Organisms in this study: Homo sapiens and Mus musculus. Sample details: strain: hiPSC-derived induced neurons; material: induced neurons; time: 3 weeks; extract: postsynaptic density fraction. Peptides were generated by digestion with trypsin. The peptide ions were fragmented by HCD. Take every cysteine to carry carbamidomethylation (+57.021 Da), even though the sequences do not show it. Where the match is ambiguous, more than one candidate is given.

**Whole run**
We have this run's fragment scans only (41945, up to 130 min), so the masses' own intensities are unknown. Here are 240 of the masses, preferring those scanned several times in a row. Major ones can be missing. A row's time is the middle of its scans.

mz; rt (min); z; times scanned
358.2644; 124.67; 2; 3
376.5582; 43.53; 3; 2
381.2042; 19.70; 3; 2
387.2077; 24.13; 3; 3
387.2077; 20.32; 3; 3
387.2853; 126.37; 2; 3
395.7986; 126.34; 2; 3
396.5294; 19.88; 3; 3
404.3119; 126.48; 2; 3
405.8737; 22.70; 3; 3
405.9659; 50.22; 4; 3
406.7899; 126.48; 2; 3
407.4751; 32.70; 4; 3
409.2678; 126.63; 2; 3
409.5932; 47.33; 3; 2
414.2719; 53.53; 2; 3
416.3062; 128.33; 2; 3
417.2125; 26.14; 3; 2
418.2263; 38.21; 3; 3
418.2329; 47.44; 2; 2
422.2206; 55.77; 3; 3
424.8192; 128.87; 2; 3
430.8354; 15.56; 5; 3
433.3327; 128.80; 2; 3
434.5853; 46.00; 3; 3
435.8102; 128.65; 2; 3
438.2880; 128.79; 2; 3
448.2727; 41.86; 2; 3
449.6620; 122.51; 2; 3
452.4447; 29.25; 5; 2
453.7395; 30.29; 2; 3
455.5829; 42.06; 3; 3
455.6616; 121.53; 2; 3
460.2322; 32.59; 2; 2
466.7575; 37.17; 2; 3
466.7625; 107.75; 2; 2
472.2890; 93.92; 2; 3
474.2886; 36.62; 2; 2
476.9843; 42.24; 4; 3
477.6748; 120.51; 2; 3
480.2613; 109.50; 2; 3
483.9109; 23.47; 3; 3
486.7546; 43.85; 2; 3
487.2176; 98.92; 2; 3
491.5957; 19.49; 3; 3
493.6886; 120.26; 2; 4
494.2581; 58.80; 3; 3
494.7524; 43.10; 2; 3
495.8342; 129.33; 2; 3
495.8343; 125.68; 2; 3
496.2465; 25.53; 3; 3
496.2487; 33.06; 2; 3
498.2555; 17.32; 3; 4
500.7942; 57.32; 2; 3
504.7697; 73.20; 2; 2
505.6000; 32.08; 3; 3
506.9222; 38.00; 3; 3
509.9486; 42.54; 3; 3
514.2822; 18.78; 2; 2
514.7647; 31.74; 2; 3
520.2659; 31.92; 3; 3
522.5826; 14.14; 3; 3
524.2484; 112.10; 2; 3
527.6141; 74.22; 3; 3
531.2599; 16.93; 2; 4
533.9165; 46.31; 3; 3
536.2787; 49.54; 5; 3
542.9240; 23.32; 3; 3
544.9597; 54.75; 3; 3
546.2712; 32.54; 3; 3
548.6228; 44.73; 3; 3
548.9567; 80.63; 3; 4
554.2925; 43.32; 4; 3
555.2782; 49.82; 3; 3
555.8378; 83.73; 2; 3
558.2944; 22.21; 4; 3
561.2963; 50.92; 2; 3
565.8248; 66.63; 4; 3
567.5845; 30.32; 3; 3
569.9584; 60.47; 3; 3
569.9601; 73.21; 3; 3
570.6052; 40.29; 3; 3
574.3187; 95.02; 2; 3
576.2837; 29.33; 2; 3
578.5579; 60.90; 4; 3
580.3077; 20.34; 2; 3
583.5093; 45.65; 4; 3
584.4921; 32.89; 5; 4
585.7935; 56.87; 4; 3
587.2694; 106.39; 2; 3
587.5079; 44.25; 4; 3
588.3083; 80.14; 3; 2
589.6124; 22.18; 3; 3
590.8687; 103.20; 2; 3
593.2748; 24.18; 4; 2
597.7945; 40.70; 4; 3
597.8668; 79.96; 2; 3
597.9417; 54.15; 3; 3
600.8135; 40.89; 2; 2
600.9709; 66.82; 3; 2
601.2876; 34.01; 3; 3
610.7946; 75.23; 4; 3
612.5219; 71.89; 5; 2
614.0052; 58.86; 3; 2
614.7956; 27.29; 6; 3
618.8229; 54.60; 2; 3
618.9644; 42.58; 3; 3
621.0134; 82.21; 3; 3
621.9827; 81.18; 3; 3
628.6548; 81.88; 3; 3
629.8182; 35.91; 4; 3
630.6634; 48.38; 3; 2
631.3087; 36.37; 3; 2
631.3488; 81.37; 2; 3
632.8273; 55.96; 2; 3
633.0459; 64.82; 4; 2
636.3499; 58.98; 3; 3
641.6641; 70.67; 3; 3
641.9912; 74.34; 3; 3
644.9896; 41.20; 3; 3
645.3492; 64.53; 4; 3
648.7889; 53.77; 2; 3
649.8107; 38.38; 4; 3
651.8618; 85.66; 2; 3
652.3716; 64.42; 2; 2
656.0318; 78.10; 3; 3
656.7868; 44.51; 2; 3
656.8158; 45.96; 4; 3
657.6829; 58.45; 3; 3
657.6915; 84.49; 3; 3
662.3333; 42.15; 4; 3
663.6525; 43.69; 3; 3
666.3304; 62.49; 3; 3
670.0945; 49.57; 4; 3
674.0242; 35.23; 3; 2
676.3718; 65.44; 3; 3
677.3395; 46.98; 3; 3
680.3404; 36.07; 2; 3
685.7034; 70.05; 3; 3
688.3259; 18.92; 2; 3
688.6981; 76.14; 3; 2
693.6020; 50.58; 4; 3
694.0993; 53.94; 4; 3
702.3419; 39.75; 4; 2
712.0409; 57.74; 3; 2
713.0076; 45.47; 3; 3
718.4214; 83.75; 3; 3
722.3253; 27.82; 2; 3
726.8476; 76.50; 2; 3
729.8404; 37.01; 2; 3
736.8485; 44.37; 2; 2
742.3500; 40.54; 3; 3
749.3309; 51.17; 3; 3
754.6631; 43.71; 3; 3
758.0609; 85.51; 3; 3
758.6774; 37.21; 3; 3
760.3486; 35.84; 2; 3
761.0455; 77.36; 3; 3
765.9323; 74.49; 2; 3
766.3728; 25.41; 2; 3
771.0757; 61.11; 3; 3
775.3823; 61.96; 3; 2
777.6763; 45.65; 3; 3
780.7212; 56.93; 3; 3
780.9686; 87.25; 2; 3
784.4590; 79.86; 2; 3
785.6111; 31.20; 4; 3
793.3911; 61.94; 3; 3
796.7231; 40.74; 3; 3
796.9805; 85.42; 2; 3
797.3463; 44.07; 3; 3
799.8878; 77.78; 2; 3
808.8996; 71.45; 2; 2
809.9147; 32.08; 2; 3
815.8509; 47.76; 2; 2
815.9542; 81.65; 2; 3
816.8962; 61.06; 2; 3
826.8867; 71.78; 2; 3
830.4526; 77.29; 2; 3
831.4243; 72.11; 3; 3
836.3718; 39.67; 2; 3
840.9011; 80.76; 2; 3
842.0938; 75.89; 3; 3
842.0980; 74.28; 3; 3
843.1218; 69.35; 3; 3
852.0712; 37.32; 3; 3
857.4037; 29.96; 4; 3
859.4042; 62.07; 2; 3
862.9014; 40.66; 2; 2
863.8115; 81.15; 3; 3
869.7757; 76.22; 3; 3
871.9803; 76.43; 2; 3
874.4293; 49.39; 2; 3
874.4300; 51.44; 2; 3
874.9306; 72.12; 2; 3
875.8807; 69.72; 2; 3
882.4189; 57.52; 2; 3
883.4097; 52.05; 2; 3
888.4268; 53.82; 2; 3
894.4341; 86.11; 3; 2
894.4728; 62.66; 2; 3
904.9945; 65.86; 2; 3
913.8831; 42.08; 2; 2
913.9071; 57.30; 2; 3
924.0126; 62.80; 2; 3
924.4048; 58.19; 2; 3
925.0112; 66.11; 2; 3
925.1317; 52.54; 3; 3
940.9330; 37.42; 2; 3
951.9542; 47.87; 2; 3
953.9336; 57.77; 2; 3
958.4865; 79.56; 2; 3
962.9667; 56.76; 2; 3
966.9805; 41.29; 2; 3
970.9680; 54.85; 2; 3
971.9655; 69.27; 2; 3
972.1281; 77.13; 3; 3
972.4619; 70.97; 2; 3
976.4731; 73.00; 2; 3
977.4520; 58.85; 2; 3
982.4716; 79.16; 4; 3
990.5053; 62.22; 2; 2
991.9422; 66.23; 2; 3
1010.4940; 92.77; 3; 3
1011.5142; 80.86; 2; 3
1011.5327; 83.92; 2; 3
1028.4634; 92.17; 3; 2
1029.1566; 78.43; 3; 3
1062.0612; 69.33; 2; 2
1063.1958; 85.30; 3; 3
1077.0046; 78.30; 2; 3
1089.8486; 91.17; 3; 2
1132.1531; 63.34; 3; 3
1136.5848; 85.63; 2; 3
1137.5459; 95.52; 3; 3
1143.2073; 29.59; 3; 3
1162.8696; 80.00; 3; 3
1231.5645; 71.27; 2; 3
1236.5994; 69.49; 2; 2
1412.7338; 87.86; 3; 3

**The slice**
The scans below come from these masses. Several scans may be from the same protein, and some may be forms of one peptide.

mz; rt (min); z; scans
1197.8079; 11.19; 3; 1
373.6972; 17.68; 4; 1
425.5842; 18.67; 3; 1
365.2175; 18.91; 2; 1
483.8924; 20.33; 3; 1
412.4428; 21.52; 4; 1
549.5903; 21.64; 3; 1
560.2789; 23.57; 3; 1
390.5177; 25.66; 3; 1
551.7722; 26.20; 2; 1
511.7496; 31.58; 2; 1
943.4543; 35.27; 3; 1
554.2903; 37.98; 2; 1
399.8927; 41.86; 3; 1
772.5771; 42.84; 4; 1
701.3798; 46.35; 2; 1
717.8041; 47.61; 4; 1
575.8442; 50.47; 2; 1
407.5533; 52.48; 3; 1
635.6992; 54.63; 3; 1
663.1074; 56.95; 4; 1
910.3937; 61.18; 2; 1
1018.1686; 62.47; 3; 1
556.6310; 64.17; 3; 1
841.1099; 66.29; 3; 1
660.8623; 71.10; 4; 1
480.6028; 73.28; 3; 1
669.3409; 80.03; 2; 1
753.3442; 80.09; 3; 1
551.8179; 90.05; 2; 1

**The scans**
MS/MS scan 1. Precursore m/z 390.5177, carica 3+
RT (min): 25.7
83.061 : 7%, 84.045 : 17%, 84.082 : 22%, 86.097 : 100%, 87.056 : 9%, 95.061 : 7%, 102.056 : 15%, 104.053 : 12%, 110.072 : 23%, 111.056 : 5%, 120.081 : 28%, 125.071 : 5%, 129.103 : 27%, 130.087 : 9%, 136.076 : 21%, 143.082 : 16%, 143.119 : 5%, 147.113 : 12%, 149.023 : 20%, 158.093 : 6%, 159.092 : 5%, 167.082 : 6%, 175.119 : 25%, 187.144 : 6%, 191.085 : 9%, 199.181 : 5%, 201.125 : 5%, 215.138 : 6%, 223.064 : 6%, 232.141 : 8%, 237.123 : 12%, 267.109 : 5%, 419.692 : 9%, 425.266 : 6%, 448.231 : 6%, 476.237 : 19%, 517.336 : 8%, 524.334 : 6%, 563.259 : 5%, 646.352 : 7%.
Candidate: SMLGYDRDGR [fairly high, 90%]
From: Serine/threonine-protein kinase WNK2 (WNK2, Q9Y3S1)
Peak annotations: 175.119 -> y1, 232.141 -> y2, 419.692 -> y7 2+, 476.237 -> y8 2+, 158.093 -> y1-NH3, 191.085 -> a2, 86.097 -> imm L/I, 104.053 -> imm M, 136.076 -> imm Y

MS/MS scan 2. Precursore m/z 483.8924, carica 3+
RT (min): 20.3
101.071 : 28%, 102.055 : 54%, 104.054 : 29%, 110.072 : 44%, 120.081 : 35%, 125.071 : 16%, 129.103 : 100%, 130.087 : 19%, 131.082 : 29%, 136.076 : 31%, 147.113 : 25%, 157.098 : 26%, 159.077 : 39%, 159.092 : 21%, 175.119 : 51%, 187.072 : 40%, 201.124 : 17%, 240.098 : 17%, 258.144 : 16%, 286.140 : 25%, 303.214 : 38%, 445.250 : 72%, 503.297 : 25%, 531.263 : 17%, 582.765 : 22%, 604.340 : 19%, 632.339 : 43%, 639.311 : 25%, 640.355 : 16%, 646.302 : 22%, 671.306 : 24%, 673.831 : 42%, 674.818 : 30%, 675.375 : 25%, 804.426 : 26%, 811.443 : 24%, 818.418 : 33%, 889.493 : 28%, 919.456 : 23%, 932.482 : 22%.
Candidate: TGGGEETWEAEKR [high, 99%]
From: Paralemmin-3 (PALM3, A6NDB9)
Peak annotations: 175.119 -> y1, 303.214 -> y2, 503.297 -> y4, 632.339 -> y5, 818.418 -> y6, 919.456 -> y7, 646.302 -> y11 2+, 674.818 -> y12 2+, 159.077 -> b2, 131.082 -> a2, 102.055 -> imm E, 159.092 -> imm W
Apparently also in the isolation window: VGEVEQEAETARK (3+, m/z 482.58): 147.113 -> y1, 157.098 -> b2, 286.140 -> b3, 604.340 -> y5, 675.375 -> y6, 804.426 -> y7, 932.482 -> y8

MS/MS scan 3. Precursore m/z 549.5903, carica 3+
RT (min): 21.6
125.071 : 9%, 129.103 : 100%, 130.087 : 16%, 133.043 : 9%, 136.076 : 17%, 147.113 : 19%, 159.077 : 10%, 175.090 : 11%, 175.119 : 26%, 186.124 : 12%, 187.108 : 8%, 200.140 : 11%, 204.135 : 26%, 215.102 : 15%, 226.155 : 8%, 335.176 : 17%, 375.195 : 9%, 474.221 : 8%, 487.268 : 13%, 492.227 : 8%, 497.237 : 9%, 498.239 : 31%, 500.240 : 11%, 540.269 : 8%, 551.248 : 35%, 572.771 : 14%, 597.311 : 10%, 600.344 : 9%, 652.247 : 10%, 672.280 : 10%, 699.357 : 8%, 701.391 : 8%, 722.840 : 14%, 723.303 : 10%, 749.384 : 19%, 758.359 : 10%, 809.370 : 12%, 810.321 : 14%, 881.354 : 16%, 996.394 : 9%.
Candidate: MAGKDPTHGCGNFVR [fairly high, 90%]
From: Semaphorin-3C (SEMA3C, Q99985)
Peak annotations: 175.119 -> y1, 809.370 -> y7, 572.771 -> y10 2+, 722.840 -> y13 2+, 758.359 -> y14 2+, 175.090 -> a2, 133.043 -> imm C(cam)

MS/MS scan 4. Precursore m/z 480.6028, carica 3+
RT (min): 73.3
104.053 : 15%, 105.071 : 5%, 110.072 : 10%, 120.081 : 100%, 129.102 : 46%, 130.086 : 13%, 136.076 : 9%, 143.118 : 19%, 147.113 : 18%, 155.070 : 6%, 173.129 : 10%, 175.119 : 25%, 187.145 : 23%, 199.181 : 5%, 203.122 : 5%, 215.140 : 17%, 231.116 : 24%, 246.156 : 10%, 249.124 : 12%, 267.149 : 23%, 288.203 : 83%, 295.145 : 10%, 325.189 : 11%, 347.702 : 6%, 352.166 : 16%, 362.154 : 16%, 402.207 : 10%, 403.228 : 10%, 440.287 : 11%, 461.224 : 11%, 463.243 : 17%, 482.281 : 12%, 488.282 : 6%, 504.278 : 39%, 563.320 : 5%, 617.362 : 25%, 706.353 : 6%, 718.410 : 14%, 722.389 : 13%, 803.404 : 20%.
Candidate: GLKEFFTLTDLR [high, 99%]
From: Netrin-G2 (NTNG2, Q96CW9)
Peak annotations: 175.119 -> y1, 288.203 -> y2, 403.228 -> y3, 504.278 -> y4, 617.362 -> y5, 718.410 -> y6, 722.389 -> b6, 143.118 -> a2, 187.145 -> internal-TL-CO, 215.140 -> internal-TL, 249.124 -> internal-FT, 267.149 -> internal-FF-CO, 295.145 -> internal-FF, 120.081 -> imm F

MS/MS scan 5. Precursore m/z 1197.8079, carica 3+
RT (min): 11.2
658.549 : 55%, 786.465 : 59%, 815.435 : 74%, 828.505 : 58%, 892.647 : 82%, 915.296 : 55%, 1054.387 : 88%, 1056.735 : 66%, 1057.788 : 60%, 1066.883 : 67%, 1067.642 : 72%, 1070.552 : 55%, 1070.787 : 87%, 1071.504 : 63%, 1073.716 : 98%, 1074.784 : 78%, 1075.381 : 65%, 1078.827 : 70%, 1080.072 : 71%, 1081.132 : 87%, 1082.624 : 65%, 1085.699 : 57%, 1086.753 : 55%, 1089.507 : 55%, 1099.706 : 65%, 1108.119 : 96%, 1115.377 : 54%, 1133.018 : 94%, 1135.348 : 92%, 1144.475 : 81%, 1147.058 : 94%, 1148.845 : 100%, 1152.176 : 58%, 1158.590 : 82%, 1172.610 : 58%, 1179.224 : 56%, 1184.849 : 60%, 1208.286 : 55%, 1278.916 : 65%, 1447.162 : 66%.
Candidate: none found

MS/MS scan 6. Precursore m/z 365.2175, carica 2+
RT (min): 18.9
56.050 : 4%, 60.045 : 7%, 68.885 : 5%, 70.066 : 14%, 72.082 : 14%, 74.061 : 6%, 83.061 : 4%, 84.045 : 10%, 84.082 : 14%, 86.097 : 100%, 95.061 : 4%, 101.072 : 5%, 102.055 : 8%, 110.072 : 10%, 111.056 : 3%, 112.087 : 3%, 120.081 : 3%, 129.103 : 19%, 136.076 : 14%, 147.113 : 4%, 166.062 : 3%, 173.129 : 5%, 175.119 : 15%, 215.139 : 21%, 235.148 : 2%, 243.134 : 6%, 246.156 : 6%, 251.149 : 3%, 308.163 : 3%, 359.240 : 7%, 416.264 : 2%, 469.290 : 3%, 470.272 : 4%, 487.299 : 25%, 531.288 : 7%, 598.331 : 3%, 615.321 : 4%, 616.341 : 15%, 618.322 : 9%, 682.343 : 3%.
Candidate: LELAGAR [low, 60%] / LEAALGR [very low, 10%]
Another sequence also explains some of the peaks.
Peak annotations under the best match: 175.119 -> y1, 246.156 -> y2, 487.299 -> y5, 616.341 -> y6, 243.134 -> b2, 470.272 -> y5-NH3, 598.331 -> y6-H2O, 215.139 -> a2, 84.045 -> imm E-H2O, 86.097 -> imm L/I, 102.055 -> imm E, 112.087 -> imm R-NH3

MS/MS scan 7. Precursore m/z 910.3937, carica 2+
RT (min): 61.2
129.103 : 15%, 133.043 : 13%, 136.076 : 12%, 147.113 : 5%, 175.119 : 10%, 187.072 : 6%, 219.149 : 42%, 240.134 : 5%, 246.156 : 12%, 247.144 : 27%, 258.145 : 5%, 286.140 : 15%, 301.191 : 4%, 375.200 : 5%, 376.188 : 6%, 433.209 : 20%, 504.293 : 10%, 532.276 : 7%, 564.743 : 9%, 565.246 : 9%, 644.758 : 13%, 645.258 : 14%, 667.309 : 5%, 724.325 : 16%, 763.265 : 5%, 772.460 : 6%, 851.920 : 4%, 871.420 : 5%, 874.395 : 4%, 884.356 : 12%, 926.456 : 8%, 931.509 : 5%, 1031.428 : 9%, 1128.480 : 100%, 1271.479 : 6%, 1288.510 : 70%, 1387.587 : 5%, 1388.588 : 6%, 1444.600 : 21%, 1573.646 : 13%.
Candidate: FVEGVCPFCGYEEAR [high, 99%]
From: Methionine--tRNA ligase, cytoplasmic (MARS1, P56192)
Peak annotations: 175.119 -> y1, 246.156 -> y2, 375.200 -> y3, 667.309 -> y5, 724.325 -> y6, 884.356 -> y7, 1031.428 -> y8, 1128.480 -> y9, 564.743 -> y9 2+, 1288.510 -> y10, 644.758 -> y10 2+, 1387.587 -> y11, 1444.600 -> y12, 1573.646 -> y13, 247.144 -> b2, 376.188 -> b3, 433.209 -> b4, 532.276 -> b5, 1271.479 -> y10-NH3, 219.149 -> a2, 187.072 -> internal-EG, 286.140 -> internal-VEG, 133.043 -> imm C(cam), 136.076 -> imm Y, 565.246 -> y9 2+ isotope, 645.258 -> y10 2+ isotope, 1388.588 -> y11 isotope

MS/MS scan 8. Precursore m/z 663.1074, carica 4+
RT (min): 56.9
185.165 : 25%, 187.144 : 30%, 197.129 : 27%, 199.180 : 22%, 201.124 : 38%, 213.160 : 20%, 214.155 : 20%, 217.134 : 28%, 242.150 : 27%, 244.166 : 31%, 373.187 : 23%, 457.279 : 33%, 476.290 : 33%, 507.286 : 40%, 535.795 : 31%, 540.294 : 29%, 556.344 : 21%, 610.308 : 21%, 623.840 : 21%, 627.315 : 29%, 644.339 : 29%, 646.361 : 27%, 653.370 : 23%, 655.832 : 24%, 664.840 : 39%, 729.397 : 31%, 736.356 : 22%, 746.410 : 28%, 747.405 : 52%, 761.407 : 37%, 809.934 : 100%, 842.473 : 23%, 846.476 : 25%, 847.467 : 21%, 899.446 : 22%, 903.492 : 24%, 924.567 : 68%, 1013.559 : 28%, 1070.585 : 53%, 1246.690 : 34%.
Candidate: KALYPSSVGQPFQGAYLEINKNPK [fairly high, 90%]
From: Unconventional myosin-Ib (MYO1B, O43795)
Peak annotations: 244.166 -> y2, 842.473 -> y7, 1246.690 -> y11, 623.840 -> y11 2+, 761.407 -> y13 2+, 809.934 -> y14 2+, 540.294 -> y14 3+, 476.290 -> b4, 747.405 -> b7, 846.476 -> b8, 903.492 -> b9, 729.397 -> b7-H2O, 1013.559 -> b10-H2O, 373.187 -> internal-QPF

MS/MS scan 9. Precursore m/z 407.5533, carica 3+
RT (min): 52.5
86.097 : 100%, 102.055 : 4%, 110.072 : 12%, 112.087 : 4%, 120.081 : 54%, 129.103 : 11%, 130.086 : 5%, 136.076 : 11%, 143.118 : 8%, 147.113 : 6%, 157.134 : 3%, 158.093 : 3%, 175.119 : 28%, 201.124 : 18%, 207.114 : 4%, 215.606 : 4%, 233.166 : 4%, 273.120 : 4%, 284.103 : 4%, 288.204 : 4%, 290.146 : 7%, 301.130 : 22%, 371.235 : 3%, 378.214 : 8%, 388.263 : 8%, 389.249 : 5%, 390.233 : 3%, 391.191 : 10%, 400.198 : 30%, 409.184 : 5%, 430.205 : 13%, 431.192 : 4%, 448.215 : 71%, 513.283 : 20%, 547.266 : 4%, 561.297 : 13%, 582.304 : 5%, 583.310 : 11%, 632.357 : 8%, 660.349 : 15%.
Candidate: YHVLFLGTDR [high, 99%]
From: Semaphorin-3C (SEMA3C, Q99985)
Peak annotations: 175.119 -> y1, 290.146 -> y2, 391.191 -> y3, 448.215 -> y4, 561.297 -> y5, 301.130 -> b2, 400.198 -> b3, 513.283 -> b4, 660.349 -> b5, 158.093 -> y1-NH3, 273.120 -> y2-NH3, 430.205 -> y4-H2O, 431.192 -> y4-NH3, 215.606 -> y4-H2O 2+, 378.214 -> b6-H2O 2+, 632.357 -> a5, 86.097 -> imm L/I, 110.072 -> imm H, 112.087 -> imm R-NH3, 120.081 -> imm F, 136.076 -> imm Y

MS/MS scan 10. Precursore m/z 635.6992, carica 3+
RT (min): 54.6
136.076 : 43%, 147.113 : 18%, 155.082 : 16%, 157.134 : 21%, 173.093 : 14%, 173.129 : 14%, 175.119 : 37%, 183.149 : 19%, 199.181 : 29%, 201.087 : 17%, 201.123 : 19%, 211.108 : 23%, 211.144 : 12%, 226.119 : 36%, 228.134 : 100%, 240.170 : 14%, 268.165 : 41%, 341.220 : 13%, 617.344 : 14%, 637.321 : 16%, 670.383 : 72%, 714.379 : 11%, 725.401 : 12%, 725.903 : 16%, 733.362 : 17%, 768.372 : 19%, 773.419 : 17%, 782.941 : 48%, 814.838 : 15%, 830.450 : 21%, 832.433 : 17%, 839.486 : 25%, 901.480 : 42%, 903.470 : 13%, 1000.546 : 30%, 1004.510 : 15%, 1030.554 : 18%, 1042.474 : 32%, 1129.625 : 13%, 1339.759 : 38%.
Candidate: VQLPQPLVEKSELAPTR [fairly high, 90%]
From: Serine/threonine-protein kinase WNK2 (WNK2, Q9Y3S1)
Peak annotations: 175.119 -> y1, 773.419 -> y7, 1030.554 -> y9, 1129.625 -> y10, 1339.759 -> y12, 670.383 -> y12 2+, 782.941 -> y14 2+, 839.486 -> y15 2+, 228.134 -> b2, 341.220 -> b3, 725.401 -> y13-H2O 2+, 725.903 -> y13-NH3 2+, 211.108 -> b2-NH3, 183.149 -> internal-LP-CO, 211.144 -> internal-LP, 226.119 -> internal-PQ

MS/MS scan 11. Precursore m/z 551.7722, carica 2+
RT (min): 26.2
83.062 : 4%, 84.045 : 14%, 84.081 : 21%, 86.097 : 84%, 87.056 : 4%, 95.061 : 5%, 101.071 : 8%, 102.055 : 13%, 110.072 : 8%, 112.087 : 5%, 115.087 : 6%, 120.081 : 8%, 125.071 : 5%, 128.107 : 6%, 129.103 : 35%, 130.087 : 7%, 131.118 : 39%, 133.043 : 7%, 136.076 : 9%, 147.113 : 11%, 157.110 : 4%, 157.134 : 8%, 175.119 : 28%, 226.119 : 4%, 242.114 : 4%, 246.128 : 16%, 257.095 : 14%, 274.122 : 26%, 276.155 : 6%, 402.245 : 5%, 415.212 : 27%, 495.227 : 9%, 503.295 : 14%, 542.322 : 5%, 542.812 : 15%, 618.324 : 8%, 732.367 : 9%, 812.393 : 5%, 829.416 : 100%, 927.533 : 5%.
Candidate: ICPNDTGGLR [high, 99%]
From: Semaphorin-3C (SEMA3C, Q99985)
Peak annotations: 175.119 -> y1, 402.245 -> y4, 503.295 -> y5, 618.324 -> y6, 732.367 -> y7, 829.416 -> y8, 415.212 -> y8 2+, 495.227 -> y9 2+, 274.122 -> b2, 157.110 -> y1-H2O, 812.393 -> y8-NH3, 246.128 -> a2, 86.097 -> imm L/I, 87.056 -> imm N, 112.087 -> imm R-NH3, 133.043 -> imm C(cam)

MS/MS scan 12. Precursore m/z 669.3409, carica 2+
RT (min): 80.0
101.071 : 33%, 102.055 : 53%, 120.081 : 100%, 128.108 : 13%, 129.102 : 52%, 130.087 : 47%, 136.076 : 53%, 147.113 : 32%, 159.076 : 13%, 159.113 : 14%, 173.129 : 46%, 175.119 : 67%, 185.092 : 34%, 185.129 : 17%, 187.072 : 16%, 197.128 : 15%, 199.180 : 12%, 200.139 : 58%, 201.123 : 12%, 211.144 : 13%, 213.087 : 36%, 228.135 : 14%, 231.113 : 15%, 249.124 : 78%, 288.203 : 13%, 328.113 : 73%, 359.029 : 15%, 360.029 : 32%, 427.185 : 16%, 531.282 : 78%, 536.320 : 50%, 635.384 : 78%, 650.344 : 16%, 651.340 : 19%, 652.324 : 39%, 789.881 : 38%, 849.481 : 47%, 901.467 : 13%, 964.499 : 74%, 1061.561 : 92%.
Candidate: EFPDDVVTFIR [high, 99%]
From: Semaphorin-3C (SEMA3C, Q99985)
Peak annotations: 175.119 -> y1, 288.203 -> y2, 536.320 -> y4, 635.384 -> y5, 849.481 -> y7, 964.499 -> y8, 1061.561 -> y9, 531.282 -> y9 2+, 102.055 -> a1, 249.124 -> a2, 173.129 -> internal-VT-CO, 185.092 -> internal-PD-CO, 201.123 -> internal-VT, 213.087 -> internal-PD, 328.113 -> internal-PDD, 427.185 -> internal-PDDV, 120.081 -> imm F

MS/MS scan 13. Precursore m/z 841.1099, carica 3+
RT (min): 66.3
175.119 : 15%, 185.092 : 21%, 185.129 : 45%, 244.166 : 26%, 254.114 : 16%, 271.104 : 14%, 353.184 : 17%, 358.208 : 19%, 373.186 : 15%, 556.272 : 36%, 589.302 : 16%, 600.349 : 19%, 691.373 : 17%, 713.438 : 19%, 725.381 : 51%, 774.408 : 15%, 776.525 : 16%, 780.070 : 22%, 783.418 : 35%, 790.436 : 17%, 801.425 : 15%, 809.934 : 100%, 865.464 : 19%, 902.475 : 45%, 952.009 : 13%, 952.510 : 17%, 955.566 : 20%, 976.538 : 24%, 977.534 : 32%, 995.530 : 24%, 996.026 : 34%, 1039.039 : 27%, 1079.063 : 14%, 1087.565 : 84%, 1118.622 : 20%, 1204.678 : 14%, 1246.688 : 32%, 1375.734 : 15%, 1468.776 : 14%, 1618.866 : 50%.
Compared with scan 8, this peptide measures about 128.09 Da lighter. Recurring here: that scan's y2, y11 and y14 2+.
Candidate: ALYPSSVGQPFQGAYLEINKNPK [high, 99%]
From: Unconventional myosin-Ib (MYO1B, O43795)
Peak annotations: 244.166 -> y2, 358.208 -> y3, 600.349 -> y5, 713.438 -> y6, 955.566 -> y8, 1118.622 -> y9, 1246.688 -> y11, 1618.866 -> y14, 809.934 -> y14 2+, 902.475 -> y16 2+, 952.009 -> y17 2+, 995.530 -> y18 2+, 1039.039 -> y19 2+, 1087.565 -> y20 2+, 725.381 -> y20 3+, 185.129 -> b2, 801.425 -> y14-NH3 2+, 865.464 -> y15-NH3 2+, 1079.063 -> y20-NH3 2+, 185.092 -> internal-PS, 373.186 -> internal-QPF, 556.272 -> internal-PSSVGQ, 952.510 -> y17 2+ isotope, 996.026 -> y18 2+ isotope

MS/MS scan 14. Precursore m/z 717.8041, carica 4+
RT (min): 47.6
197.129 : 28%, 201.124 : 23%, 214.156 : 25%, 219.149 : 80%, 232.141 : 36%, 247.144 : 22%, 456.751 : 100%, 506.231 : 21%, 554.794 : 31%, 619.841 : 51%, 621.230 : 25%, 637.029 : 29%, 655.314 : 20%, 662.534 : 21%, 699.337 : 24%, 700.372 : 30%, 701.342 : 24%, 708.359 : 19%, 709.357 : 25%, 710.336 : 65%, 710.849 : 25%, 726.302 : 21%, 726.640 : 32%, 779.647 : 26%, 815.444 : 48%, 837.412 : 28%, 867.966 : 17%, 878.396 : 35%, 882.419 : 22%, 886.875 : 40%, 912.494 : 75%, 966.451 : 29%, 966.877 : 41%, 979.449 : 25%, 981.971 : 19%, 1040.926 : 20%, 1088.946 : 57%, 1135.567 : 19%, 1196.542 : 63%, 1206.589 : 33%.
Candidate: FVEGVCPFCGYEEARGDQCDKCGK [low, 60%]
From: Methionine--tRNA ligase, cytoplasmic (MARS1, P56192), if the peptide is right
Peak annotations: 886.875 -> y15 2+, 966.877 -> y16 2+, 1088.946 -> y18 2+, 726.302 -> y18 3+, 779.647 -> y19 3+, 247.144 -> b2, 219.149 -> a2, 726.640 -> y18 3+ isotope

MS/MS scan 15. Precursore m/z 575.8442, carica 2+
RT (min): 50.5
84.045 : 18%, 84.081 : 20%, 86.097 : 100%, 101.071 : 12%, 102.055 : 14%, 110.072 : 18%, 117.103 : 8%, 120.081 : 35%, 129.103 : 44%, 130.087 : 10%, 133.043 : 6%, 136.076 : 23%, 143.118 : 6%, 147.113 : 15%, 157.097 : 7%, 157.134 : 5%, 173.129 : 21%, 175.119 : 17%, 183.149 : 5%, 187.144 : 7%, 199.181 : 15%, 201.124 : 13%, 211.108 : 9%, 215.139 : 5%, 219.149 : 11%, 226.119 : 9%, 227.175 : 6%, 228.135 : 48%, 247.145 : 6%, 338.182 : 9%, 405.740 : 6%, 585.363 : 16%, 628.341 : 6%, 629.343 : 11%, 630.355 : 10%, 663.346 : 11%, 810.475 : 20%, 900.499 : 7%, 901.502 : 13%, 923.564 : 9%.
Relative to scan 10, this peptide measures about 754.40 Da lighter. The peaks in common include scan 10's b2. Moved by the same mass, divided by the ion's charge: scan 10's y12 to 585.363 (y5 here), y14 2+ to 405.740 (y7 2+ here).
Candidate: VQLPQPLVEK [fairly high, 90%]
From: Serine/threonine-protein kinase WNK2 (WNK2, Q9Y3S1)
Peak annotations: 147.113 -> y1, 585.363 -> y5, 810.475 -> y7, 405.740 -> y7 2+, 923.564 -> y8, 228.135 -> b2, 129.103 -> y1-H2O, 130.087 -> y1-NH3, 211.108 -> b2-NH3, 84.045 -> imm E-H2O, 84.081 -> imm K-NH3, 86.097 -> imm L/I, 101.071 -> imm Q, 102.055 -> imm E

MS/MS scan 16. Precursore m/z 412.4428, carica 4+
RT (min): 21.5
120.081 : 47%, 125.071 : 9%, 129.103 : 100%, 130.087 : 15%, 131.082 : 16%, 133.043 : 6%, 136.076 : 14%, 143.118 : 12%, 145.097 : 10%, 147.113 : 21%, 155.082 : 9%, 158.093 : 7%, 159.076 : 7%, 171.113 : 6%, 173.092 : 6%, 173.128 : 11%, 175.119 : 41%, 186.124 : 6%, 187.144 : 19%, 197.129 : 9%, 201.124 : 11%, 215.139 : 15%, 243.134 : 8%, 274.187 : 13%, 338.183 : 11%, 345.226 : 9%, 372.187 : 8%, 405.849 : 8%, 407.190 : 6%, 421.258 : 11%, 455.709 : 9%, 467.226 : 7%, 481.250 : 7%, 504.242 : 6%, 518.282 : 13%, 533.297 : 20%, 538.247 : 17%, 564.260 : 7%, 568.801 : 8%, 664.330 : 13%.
Candidate: MAGKDPTHGCGNFVR [low, 60%]
From: Semaphorin-3C (SEMA3C, Q99985), if the peptide is right
Peak annotations: 175.119 -> y1, 274.187 -> y2, 421.258 -> y3, 158.093 -> y1-NH3, 518.282 -> y4-NH3, 564.260 -> y10-NH3 2+, 372.187 -> internal-AGKD, 120.081 -> imm F, 133.043 -> imm C(cam)

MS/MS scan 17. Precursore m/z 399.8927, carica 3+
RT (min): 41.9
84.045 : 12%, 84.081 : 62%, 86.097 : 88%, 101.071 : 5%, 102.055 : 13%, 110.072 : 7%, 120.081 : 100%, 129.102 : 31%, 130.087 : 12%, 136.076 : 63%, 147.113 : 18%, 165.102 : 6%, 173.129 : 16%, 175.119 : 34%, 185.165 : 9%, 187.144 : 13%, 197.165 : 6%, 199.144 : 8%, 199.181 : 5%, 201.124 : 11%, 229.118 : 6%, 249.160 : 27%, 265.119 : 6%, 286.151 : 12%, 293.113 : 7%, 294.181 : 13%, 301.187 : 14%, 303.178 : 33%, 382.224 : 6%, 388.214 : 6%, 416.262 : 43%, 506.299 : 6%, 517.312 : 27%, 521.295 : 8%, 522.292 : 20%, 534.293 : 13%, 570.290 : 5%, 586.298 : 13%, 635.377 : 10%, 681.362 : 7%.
Candidate: KIYEFTLQR [high, 99%]
From: Unconventional myosin-Ib (MYO1B, O43795)
Peak annotations: 175.119 -> y1, 303.178 -> y2, 416.262 -> y3, 517.312 -> y4, 534.293 -> b4, 681.362 -> b5, 286.151 -> y2-NH3, 506.299 -> a4, 265.119 -> internal-YE-CO, 293.113 -> internal-YE, 84.045 -> imm E-H2O, 84.081 -> imm K-NH3, 86.097 -> imm L/I, 101.071 -> imm Q, 102.055 -> imm E, 120.081 -> imm F, 136.076 -> imm Y

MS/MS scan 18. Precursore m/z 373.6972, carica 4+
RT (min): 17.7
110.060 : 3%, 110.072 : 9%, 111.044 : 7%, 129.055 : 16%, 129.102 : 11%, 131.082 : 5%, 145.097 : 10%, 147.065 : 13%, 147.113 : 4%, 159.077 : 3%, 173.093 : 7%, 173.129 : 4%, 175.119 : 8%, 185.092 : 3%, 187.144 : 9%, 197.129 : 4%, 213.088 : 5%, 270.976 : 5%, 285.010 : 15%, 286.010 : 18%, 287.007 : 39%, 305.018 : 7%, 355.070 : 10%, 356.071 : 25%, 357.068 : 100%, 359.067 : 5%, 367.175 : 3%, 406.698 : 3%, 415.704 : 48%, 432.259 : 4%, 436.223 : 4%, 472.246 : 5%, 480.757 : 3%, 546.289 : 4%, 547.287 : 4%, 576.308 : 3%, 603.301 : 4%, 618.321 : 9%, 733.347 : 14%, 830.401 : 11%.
Candidate: SATASPQLSHHSLR [low, 60%]
From: Isoform 3 of Sorbin and SH3 domain-containing protein 1 (SORBS1, Q9BX66-3), if the peptide is right
Peak annotations: 175.119 -> y1, 159.077 -> b2, 480.757 -> y8-NH3 2+, 131.082 -> a2, 110.072 -> imm H

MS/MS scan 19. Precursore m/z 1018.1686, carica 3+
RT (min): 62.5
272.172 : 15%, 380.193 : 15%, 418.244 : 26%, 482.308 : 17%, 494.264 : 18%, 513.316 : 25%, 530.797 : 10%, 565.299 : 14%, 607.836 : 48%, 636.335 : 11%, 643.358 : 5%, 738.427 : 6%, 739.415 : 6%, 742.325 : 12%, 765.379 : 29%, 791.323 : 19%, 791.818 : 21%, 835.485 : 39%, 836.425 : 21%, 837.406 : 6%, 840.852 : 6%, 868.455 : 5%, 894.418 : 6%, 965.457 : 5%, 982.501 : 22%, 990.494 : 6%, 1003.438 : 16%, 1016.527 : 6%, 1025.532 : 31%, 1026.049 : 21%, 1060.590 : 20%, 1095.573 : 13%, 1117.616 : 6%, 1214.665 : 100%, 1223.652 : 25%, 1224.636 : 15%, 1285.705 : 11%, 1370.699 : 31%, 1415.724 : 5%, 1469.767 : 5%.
Candidate: SVVESDQEEPPGLEAAEAPGPQPPQPLQR [fairly high, 90%]
From: Serine/threonine-protein kinase WNK2 (WNK2, Q9Y3S1)
Peak annotations: 513.316 -> y4, 738.427 -> y6, 835.485 -> y7, 418.244 -> y7 2+, 1060.590 -> y9, 530.797 -> y9 2+, 1117.616 -> y10, 1214.665 -> y11, 607.836 -> y11 2+, 1285.705 -> y12, 643.358 -> y12 2+, 1025.532 -> y20 2+, 1003.438 -> b9, 1016.527 -> y20-H2O 2+, 380.193 -> internal-PGPQ, 494.264 -> internal-PPGLE, 565.299 -> internal-PPGLEA

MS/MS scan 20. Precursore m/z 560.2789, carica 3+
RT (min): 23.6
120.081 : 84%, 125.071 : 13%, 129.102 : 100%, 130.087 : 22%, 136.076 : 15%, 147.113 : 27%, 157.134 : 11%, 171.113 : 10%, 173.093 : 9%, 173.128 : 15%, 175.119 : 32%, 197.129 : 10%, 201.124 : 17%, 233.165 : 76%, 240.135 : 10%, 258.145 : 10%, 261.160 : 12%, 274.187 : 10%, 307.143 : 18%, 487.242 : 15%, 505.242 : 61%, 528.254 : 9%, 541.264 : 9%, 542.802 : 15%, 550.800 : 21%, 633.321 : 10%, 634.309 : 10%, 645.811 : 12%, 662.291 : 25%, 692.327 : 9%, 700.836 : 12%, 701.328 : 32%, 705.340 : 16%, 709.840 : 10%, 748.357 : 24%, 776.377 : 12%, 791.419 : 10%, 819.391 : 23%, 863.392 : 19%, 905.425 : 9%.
Candidate: FIQGNQKN(deam)GSVPTCK [fairly high, 95%]
From: Unconventional myosin-Ib (MYO1B, O43795)
Peak annotations: 147.113 -> y1, 307.143 -> y2, 505.242 -> y4, 748.357 -> y7, 863.392 -> y8, 645.811 -> y12 2+, 709.840 -> y13 2+, 261.160 -> b2, 129.102 -> y1-H2O, 130.087 -> y1-NH3, 700.836 -> y13-H2O 2+, 701.328 -> y13-NH3 2+, 233.165 -> a2, 197.129 -> internal-VP, 120.081 -> imm F

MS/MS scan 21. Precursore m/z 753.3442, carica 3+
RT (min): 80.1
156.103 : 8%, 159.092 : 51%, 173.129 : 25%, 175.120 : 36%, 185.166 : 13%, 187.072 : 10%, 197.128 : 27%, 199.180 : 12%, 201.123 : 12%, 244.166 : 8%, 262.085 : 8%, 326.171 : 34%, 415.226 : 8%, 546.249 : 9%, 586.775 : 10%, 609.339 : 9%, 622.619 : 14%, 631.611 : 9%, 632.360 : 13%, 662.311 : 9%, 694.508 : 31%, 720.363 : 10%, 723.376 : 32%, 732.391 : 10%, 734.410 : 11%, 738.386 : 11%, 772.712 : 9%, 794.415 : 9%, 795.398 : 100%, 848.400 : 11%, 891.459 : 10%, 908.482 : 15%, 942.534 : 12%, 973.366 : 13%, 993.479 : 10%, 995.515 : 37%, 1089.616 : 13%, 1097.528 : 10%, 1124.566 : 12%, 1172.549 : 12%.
Candidate: ADPKDFNCWESLGEAYLSR [fairly high, 90%]
From: Superkiller complex protein 3 (SKIC3, Q6PGP7)
Peak annotations: 175.120 -> y1, 609.339 -> y5, 738.386 -> y6, 795.398 -> y7, 908.482 -> y8, 995.515 -> y9, 1124.566 -> y10, 187.072 -> b2, 720.363 -> y6-H2O, 891.459 -> y8-NH3, 173.129 -> internal-SL-CO, 201.123 -> internal-SL, 159.092 -> imm W

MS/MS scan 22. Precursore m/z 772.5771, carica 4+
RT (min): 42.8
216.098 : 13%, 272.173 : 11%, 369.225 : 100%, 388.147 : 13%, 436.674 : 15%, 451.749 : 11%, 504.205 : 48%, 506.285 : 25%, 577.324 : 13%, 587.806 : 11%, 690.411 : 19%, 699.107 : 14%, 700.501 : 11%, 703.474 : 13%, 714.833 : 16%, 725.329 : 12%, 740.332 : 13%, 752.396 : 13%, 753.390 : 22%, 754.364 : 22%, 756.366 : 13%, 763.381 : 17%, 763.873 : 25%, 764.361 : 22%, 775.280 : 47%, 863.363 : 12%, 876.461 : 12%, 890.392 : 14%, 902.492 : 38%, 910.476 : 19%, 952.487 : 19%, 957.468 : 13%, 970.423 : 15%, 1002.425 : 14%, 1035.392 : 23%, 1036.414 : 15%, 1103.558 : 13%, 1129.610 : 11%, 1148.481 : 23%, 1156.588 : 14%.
Candidate: FCSHENPYLCSNECDASNPDLAHPPR [high, 99%]
From: Netrin-G2 (NTNG2, Q96CW9)
Peak annotations: 272.173 -> y2, 369.225 -> y3, 506.285 -> y4, 577.324 -> y5, 690.411 -> y6, 902.492 -> y8, 451.749 -> y8 2+, 1103.558 -> y10, 587.806 -> y11 2+, 725.329 -> y13 2+, 890.392 -> y16 2+, 970.423 -> y17 2+, 775.280 -> b6, 388.147 -> b6 2+, 436.674 -> b7 2+, 1035.392 -> b8, 1148.481 -> b9, 1156.588 -> y11-H2O

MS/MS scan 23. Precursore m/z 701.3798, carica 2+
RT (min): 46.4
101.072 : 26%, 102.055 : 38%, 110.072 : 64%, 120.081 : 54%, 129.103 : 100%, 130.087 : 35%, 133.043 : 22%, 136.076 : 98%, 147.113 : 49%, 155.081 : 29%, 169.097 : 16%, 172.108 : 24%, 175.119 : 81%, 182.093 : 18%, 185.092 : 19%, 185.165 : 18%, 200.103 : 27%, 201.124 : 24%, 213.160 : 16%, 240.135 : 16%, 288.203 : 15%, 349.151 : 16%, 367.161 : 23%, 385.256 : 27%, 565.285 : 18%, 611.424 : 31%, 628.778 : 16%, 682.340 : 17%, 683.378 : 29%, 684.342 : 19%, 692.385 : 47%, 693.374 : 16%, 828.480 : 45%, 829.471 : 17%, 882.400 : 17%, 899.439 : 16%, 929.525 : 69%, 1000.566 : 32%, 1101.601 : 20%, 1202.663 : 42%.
Candidate: QATTATGCPLLIR [high, 99%]
From: Phosphatidylinositol-3-phosphate phosphatase MTMR7 (MTMR7, Q9Y216)
Peak annotations: 175.119 -> y1, 288.203 -> y2, 611.424 -> y5, 828.480 -> y7, 929.525 -> y8, 1000.566 -> y9, 1101.601 -> y10, 1202.663 -> y11, 200.103 -> b2, 182.093 -> b2-H2O, 101.072 -> a1, 172.108 -> a2, 692.385 -> precursor-H2O 2+, 133.043 -> imm C(cam)

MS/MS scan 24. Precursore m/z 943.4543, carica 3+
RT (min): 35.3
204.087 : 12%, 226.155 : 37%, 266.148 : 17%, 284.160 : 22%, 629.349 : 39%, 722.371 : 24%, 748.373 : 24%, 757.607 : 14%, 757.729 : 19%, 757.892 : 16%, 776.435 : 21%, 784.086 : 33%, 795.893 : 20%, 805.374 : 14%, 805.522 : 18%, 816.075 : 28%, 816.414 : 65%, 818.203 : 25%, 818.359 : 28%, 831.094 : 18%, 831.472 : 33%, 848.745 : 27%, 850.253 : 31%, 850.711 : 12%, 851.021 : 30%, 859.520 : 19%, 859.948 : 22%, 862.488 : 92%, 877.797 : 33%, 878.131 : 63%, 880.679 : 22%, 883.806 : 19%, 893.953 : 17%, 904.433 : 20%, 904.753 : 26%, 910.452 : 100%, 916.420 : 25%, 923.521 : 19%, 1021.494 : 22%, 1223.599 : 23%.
Candidate: no peptide assigned

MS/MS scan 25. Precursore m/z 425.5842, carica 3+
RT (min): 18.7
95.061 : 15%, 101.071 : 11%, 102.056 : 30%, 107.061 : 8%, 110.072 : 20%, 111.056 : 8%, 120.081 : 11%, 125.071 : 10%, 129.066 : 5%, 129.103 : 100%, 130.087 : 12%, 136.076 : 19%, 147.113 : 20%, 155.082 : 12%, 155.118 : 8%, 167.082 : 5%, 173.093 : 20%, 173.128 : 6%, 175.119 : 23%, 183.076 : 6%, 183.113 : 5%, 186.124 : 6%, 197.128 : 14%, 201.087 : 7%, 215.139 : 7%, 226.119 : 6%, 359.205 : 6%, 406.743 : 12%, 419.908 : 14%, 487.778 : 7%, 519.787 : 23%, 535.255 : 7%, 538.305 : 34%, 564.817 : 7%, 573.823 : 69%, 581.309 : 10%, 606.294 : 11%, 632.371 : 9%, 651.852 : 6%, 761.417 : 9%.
Candidate: KATAFLQRPSR [high, 99%]
From: Serine/threonine-protein kinase WNK2 (WNK2, Q9Y3S1)
Peak annotations: 175.119 -> y1, 359.205 -> y3, 487.778 -> y8 2+, 538.305 -> y9 2+, 573.823 -> y10 2+, 564.817 -> y10-H2O 2+, 183.113 -> b2-NH3, 419.908 -> precursor-NH3 3+, 101.071 -> imm Q, 120.081 -> imm F

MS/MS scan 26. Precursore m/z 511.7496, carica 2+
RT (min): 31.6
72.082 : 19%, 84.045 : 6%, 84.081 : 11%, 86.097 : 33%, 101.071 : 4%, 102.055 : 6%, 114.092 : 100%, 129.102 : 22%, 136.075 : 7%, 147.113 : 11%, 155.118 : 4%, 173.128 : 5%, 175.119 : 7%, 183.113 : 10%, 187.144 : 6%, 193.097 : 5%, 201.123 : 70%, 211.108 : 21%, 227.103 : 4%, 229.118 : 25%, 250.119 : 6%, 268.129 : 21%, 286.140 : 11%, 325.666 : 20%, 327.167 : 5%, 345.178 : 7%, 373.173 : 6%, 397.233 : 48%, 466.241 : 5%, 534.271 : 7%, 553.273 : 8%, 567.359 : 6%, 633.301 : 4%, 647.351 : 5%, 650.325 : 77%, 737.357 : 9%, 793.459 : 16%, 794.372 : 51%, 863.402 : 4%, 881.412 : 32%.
Candidate: SPTSPSYGAR [high, 99%]
From: Putative uncharacterized protein encoded by LINC00336 (LINC00336, Q6ZUF6)
Peak annotations: 175.119 -> y1, 466.241 -> y4, 553.273 -> y5, 650.325 -> y6, 325.666 -> y6 2+, 737.357 -> y7, 286.140 -> b3, 373.173 -> b4, 633.301 -> y6-NH3, 268.129 -> b3-H2O, 345.178 -> a4, 136.075 -> imm Y

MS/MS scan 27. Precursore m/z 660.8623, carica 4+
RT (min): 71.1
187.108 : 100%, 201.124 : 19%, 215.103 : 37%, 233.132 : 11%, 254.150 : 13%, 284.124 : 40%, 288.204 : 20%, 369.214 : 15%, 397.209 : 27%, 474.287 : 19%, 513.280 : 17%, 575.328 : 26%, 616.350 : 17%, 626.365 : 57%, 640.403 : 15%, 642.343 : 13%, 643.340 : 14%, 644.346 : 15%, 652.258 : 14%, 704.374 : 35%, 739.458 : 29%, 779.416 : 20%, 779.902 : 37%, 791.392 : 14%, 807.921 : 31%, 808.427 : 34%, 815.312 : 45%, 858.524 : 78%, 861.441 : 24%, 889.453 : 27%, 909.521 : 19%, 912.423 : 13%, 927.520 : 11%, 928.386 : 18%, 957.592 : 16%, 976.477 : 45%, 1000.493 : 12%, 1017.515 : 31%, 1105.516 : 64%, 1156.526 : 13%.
Candidate: GRAEVLISTVGPEDCVVPFLTRPK [fairly high, 90%]
From: Methionine--tRNA ligase, cytoplasmic (MARS1, P56192)
Peak annotations: 858.524 -> y7, 957.592 -> y8, 779.416 -> y13 2+, 807.921 -> y14 2+, 513.280 -> b5, 626.365 -> b6, 909.521 -> b9-H2O, 254.150 -> internal-VGP, 284.124 -> internal-GPE, 808.427 -> y14 2+ isotope

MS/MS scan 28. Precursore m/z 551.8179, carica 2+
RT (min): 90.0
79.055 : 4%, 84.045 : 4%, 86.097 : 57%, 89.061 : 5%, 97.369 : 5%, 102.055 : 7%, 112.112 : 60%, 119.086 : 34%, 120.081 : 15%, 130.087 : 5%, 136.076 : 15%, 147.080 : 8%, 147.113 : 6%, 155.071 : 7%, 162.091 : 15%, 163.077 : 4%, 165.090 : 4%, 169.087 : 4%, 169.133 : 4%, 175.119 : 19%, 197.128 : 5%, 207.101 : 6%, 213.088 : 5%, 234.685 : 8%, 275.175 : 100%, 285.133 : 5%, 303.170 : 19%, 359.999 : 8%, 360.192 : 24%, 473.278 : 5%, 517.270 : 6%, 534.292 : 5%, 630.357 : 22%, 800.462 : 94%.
Candidate: (+26)-YLGLLENVR [fairly high, 85%]
From: Unconventional myosin-Ib (MYO1B, O43795) (or a close relative)
Peak annotations: 175.119 -> y1, 517.270 -> y4, 630.357 -> y5, 800.462 -> y7, 303.170 -> b2, 360.192 -> b3, 473.278 -> b4, 162.091 -> a1, 275.175 -> a2, 84.045 -> imm E-H2O, 86.097 -> imm L/I, 102.055 -> imm E, 136.076 -> imm Y

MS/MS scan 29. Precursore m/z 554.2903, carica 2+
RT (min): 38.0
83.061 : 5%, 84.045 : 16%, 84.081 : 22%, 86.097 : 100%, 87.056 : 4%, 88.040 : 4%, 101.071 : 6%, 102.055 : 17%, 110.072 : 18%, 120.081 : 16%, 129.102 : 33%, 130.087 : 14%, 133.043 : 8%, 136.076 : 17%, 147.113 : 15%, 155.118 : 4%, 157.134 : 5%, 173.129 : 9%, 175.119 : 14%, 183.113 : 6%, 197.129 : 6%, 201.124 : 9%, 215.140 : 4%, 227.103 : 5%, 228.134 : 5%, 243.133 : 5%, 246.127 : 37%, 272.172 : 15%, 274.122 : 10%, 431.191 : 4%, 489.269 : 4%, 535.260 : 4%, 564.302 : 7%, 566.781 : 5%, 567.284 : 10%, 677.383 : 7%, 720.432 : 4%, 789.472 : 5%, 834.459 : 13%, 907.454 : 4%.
Candidate: LSDGFVAAEAK [medium, 80%]
From: Rapamycin-insensitive companion of mTOR (RICTOR, Q6R327), if the peptide is right
Peak annotations: 147.113 -> y1, 489.269 -> y5, 907.454 -> y9, 201.124 -> b2, 129.102 -> y1-H2O, 130.087 -> y1-NH3, 183.113 -> b2-H2O, 173.129 -> a2, 84.045 -> imm E-H2O, 84.081 -> imm K-NH3, 86.097 -> imm L/I, 88.040 -> imm D, 102.055 -> imm E, 120.081 -> imm F

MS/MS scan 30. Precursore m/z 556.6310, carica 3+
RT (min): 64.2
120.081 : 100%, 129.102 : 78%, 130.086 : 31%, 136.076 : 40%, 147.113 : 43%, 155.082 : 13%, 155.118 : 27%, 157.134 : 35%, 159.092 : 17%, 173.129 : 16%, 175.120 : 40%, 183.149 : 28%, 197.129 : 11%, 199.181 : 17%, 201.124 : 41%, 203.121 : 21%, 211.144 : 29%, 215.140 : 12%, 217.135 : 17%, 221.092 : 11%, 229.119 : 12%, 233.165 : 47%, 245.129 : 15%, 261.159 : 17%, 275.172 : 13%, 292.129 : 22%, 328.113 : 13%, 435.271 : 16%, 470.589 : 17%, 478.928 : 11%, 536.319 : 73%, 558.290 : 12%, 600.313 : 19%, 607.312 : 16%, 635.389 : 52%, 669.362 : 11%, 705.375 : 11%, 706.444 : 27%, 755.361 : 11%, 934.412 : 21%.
Relative to scan 12, the neutral mass is about 330.20 Da heavier. Shared peaks include scan 12's y1, y4 and y5.
Candidate: TTKEFPDDVVTFIR [fairly high, 90%]
From: Semaphorin-3C (SEMA3C, Q99985)
Peak annotations: 175.120 -> y1, 435.271 -> y3, 536.319 -> y4, 635.389 -> y5, 607.312 -> b5, 934.412 -> b8, 328.113 -> internal-PDD, 120.081 -> imm F

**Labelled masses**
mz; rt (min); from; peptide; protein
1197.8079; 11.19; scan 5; unknown; -
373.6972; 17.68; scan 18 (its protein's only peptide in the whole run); SATASPQLSHHSLR (uncertain); SORBS1, if the peptide is right (rests on one peptide)
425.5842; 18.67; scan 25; KATAFLQRPSR; WNK2
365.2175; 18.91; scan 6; LELAGAR (uncertain); -
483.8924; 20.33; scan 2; TGGGEETWEAEKR; PALM3
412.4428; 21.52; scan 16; MAGKDPTHGCGNFVR (uncertain); SEMA3C, if the peptide is right
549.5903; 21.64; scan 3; MAGKDPTHGCGNFVR; SEMA3C
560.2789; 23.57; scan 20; FIQGNQKN(deam)GSVPTCK; MYO1B
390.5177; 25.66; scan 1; SMLGYDRDGR; WNK2
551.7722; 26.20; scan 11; ICPNDTGGLR; SEMA3C
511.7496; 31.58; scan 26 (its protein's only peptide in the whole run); SPTSPSYGAR; LINC00336 (rests on one peptide)
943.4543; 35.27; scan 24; unknown; -
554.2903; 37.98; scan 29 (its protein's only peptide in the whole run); LSDGFVAAEAK (uncertain); RICTOR, if the peptide is right (rests on one peptide)
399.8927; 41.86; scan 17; KIYEFTLQR; MYO1B
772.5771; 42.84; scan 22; FCSHENPYLCSNECDASNPDLAHPPR; NTNG2
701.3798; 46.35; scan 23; QATTATGCPLLIR; MTMR7
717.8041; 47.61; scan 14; FVEGVCPFCGYEEARGDQCDKCGK (uncertain); MARS1, if the peptide is right
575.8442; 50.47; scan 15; VQLPQPLVEK; WNK2
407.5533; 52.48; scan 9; YHVLFLGTDR; SEMA3C
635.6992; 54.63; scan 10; VQLPQPLVEKSELAPTR; WNK2
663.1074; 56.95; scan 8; KALYPSSVGQPFQGAYLEINKNPK; MYO1B
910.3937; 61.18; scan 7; FVEGVCPFCGYEEAR; MARS1
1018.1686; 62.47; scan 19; SVVESDQEEPPGLEAAEAPGPQPPQPLQR; WNK2
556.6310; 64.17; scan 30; TTKEFPDDVVTFIR; SEMA3C
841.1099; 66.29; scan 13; ALYPSSVGQPFQGAYLEINKNPK; MYO1B
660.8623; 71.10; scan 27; GRAEVLISTVGPEDCVVPFLTRPK; MARS1
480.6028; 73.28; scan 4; GLKEFFTLTDLR; NTNG2
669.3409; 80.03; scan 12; EFPDDVVTFIR; SEMA3C
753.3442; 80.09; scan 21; ADPKDFNCWESLGEAYLSR; SKIC3
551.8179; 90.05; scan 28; (+26)-YLGLLENVR; MYO1B (or a close relative)

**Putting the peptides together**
- Scans 1, 10, 15, 19 and 25: 5 peptides of Serine/threonine-protein kinase WNK2 (WNK2, Q9Y3S1). These scans cover residues 45-73, 1653-1669, 1689-1698 and 1876-1886 of its 2297 residues.
- Scans 3, 9, 11, 12 and 30: 5 peptides of Semaphorin-3C (SEMA3C, Q99985). These scans cover residues 103-117, 265-274, 389-402 and 444-453 of its 751 residues. Scan 16 may belong here too.
- Scans 4 and 22: 2 peptides of Netrin-G2 (NTNG2, Q96CW9). These scans cover residues 68-93 and 242-253 of its 530 residues.
- Scans 7 and 27: 2 peptides of Methionine--tRNA ligase, cytoplasmic (MARS1, P56192). These scans cover residues 24-47 and 400-414 of its 900 residues. Scan 14 may belong here too.
- Scans 8, 13, 17, 20 and 28: 5 peptides of Unconventional myosin-Ib (MYO1B, O43795). These scans cover residues 618-626, 868-876, 952-975 and 1110-1124 of its 1136 residues. 1 of the peptides could also come from a close relative.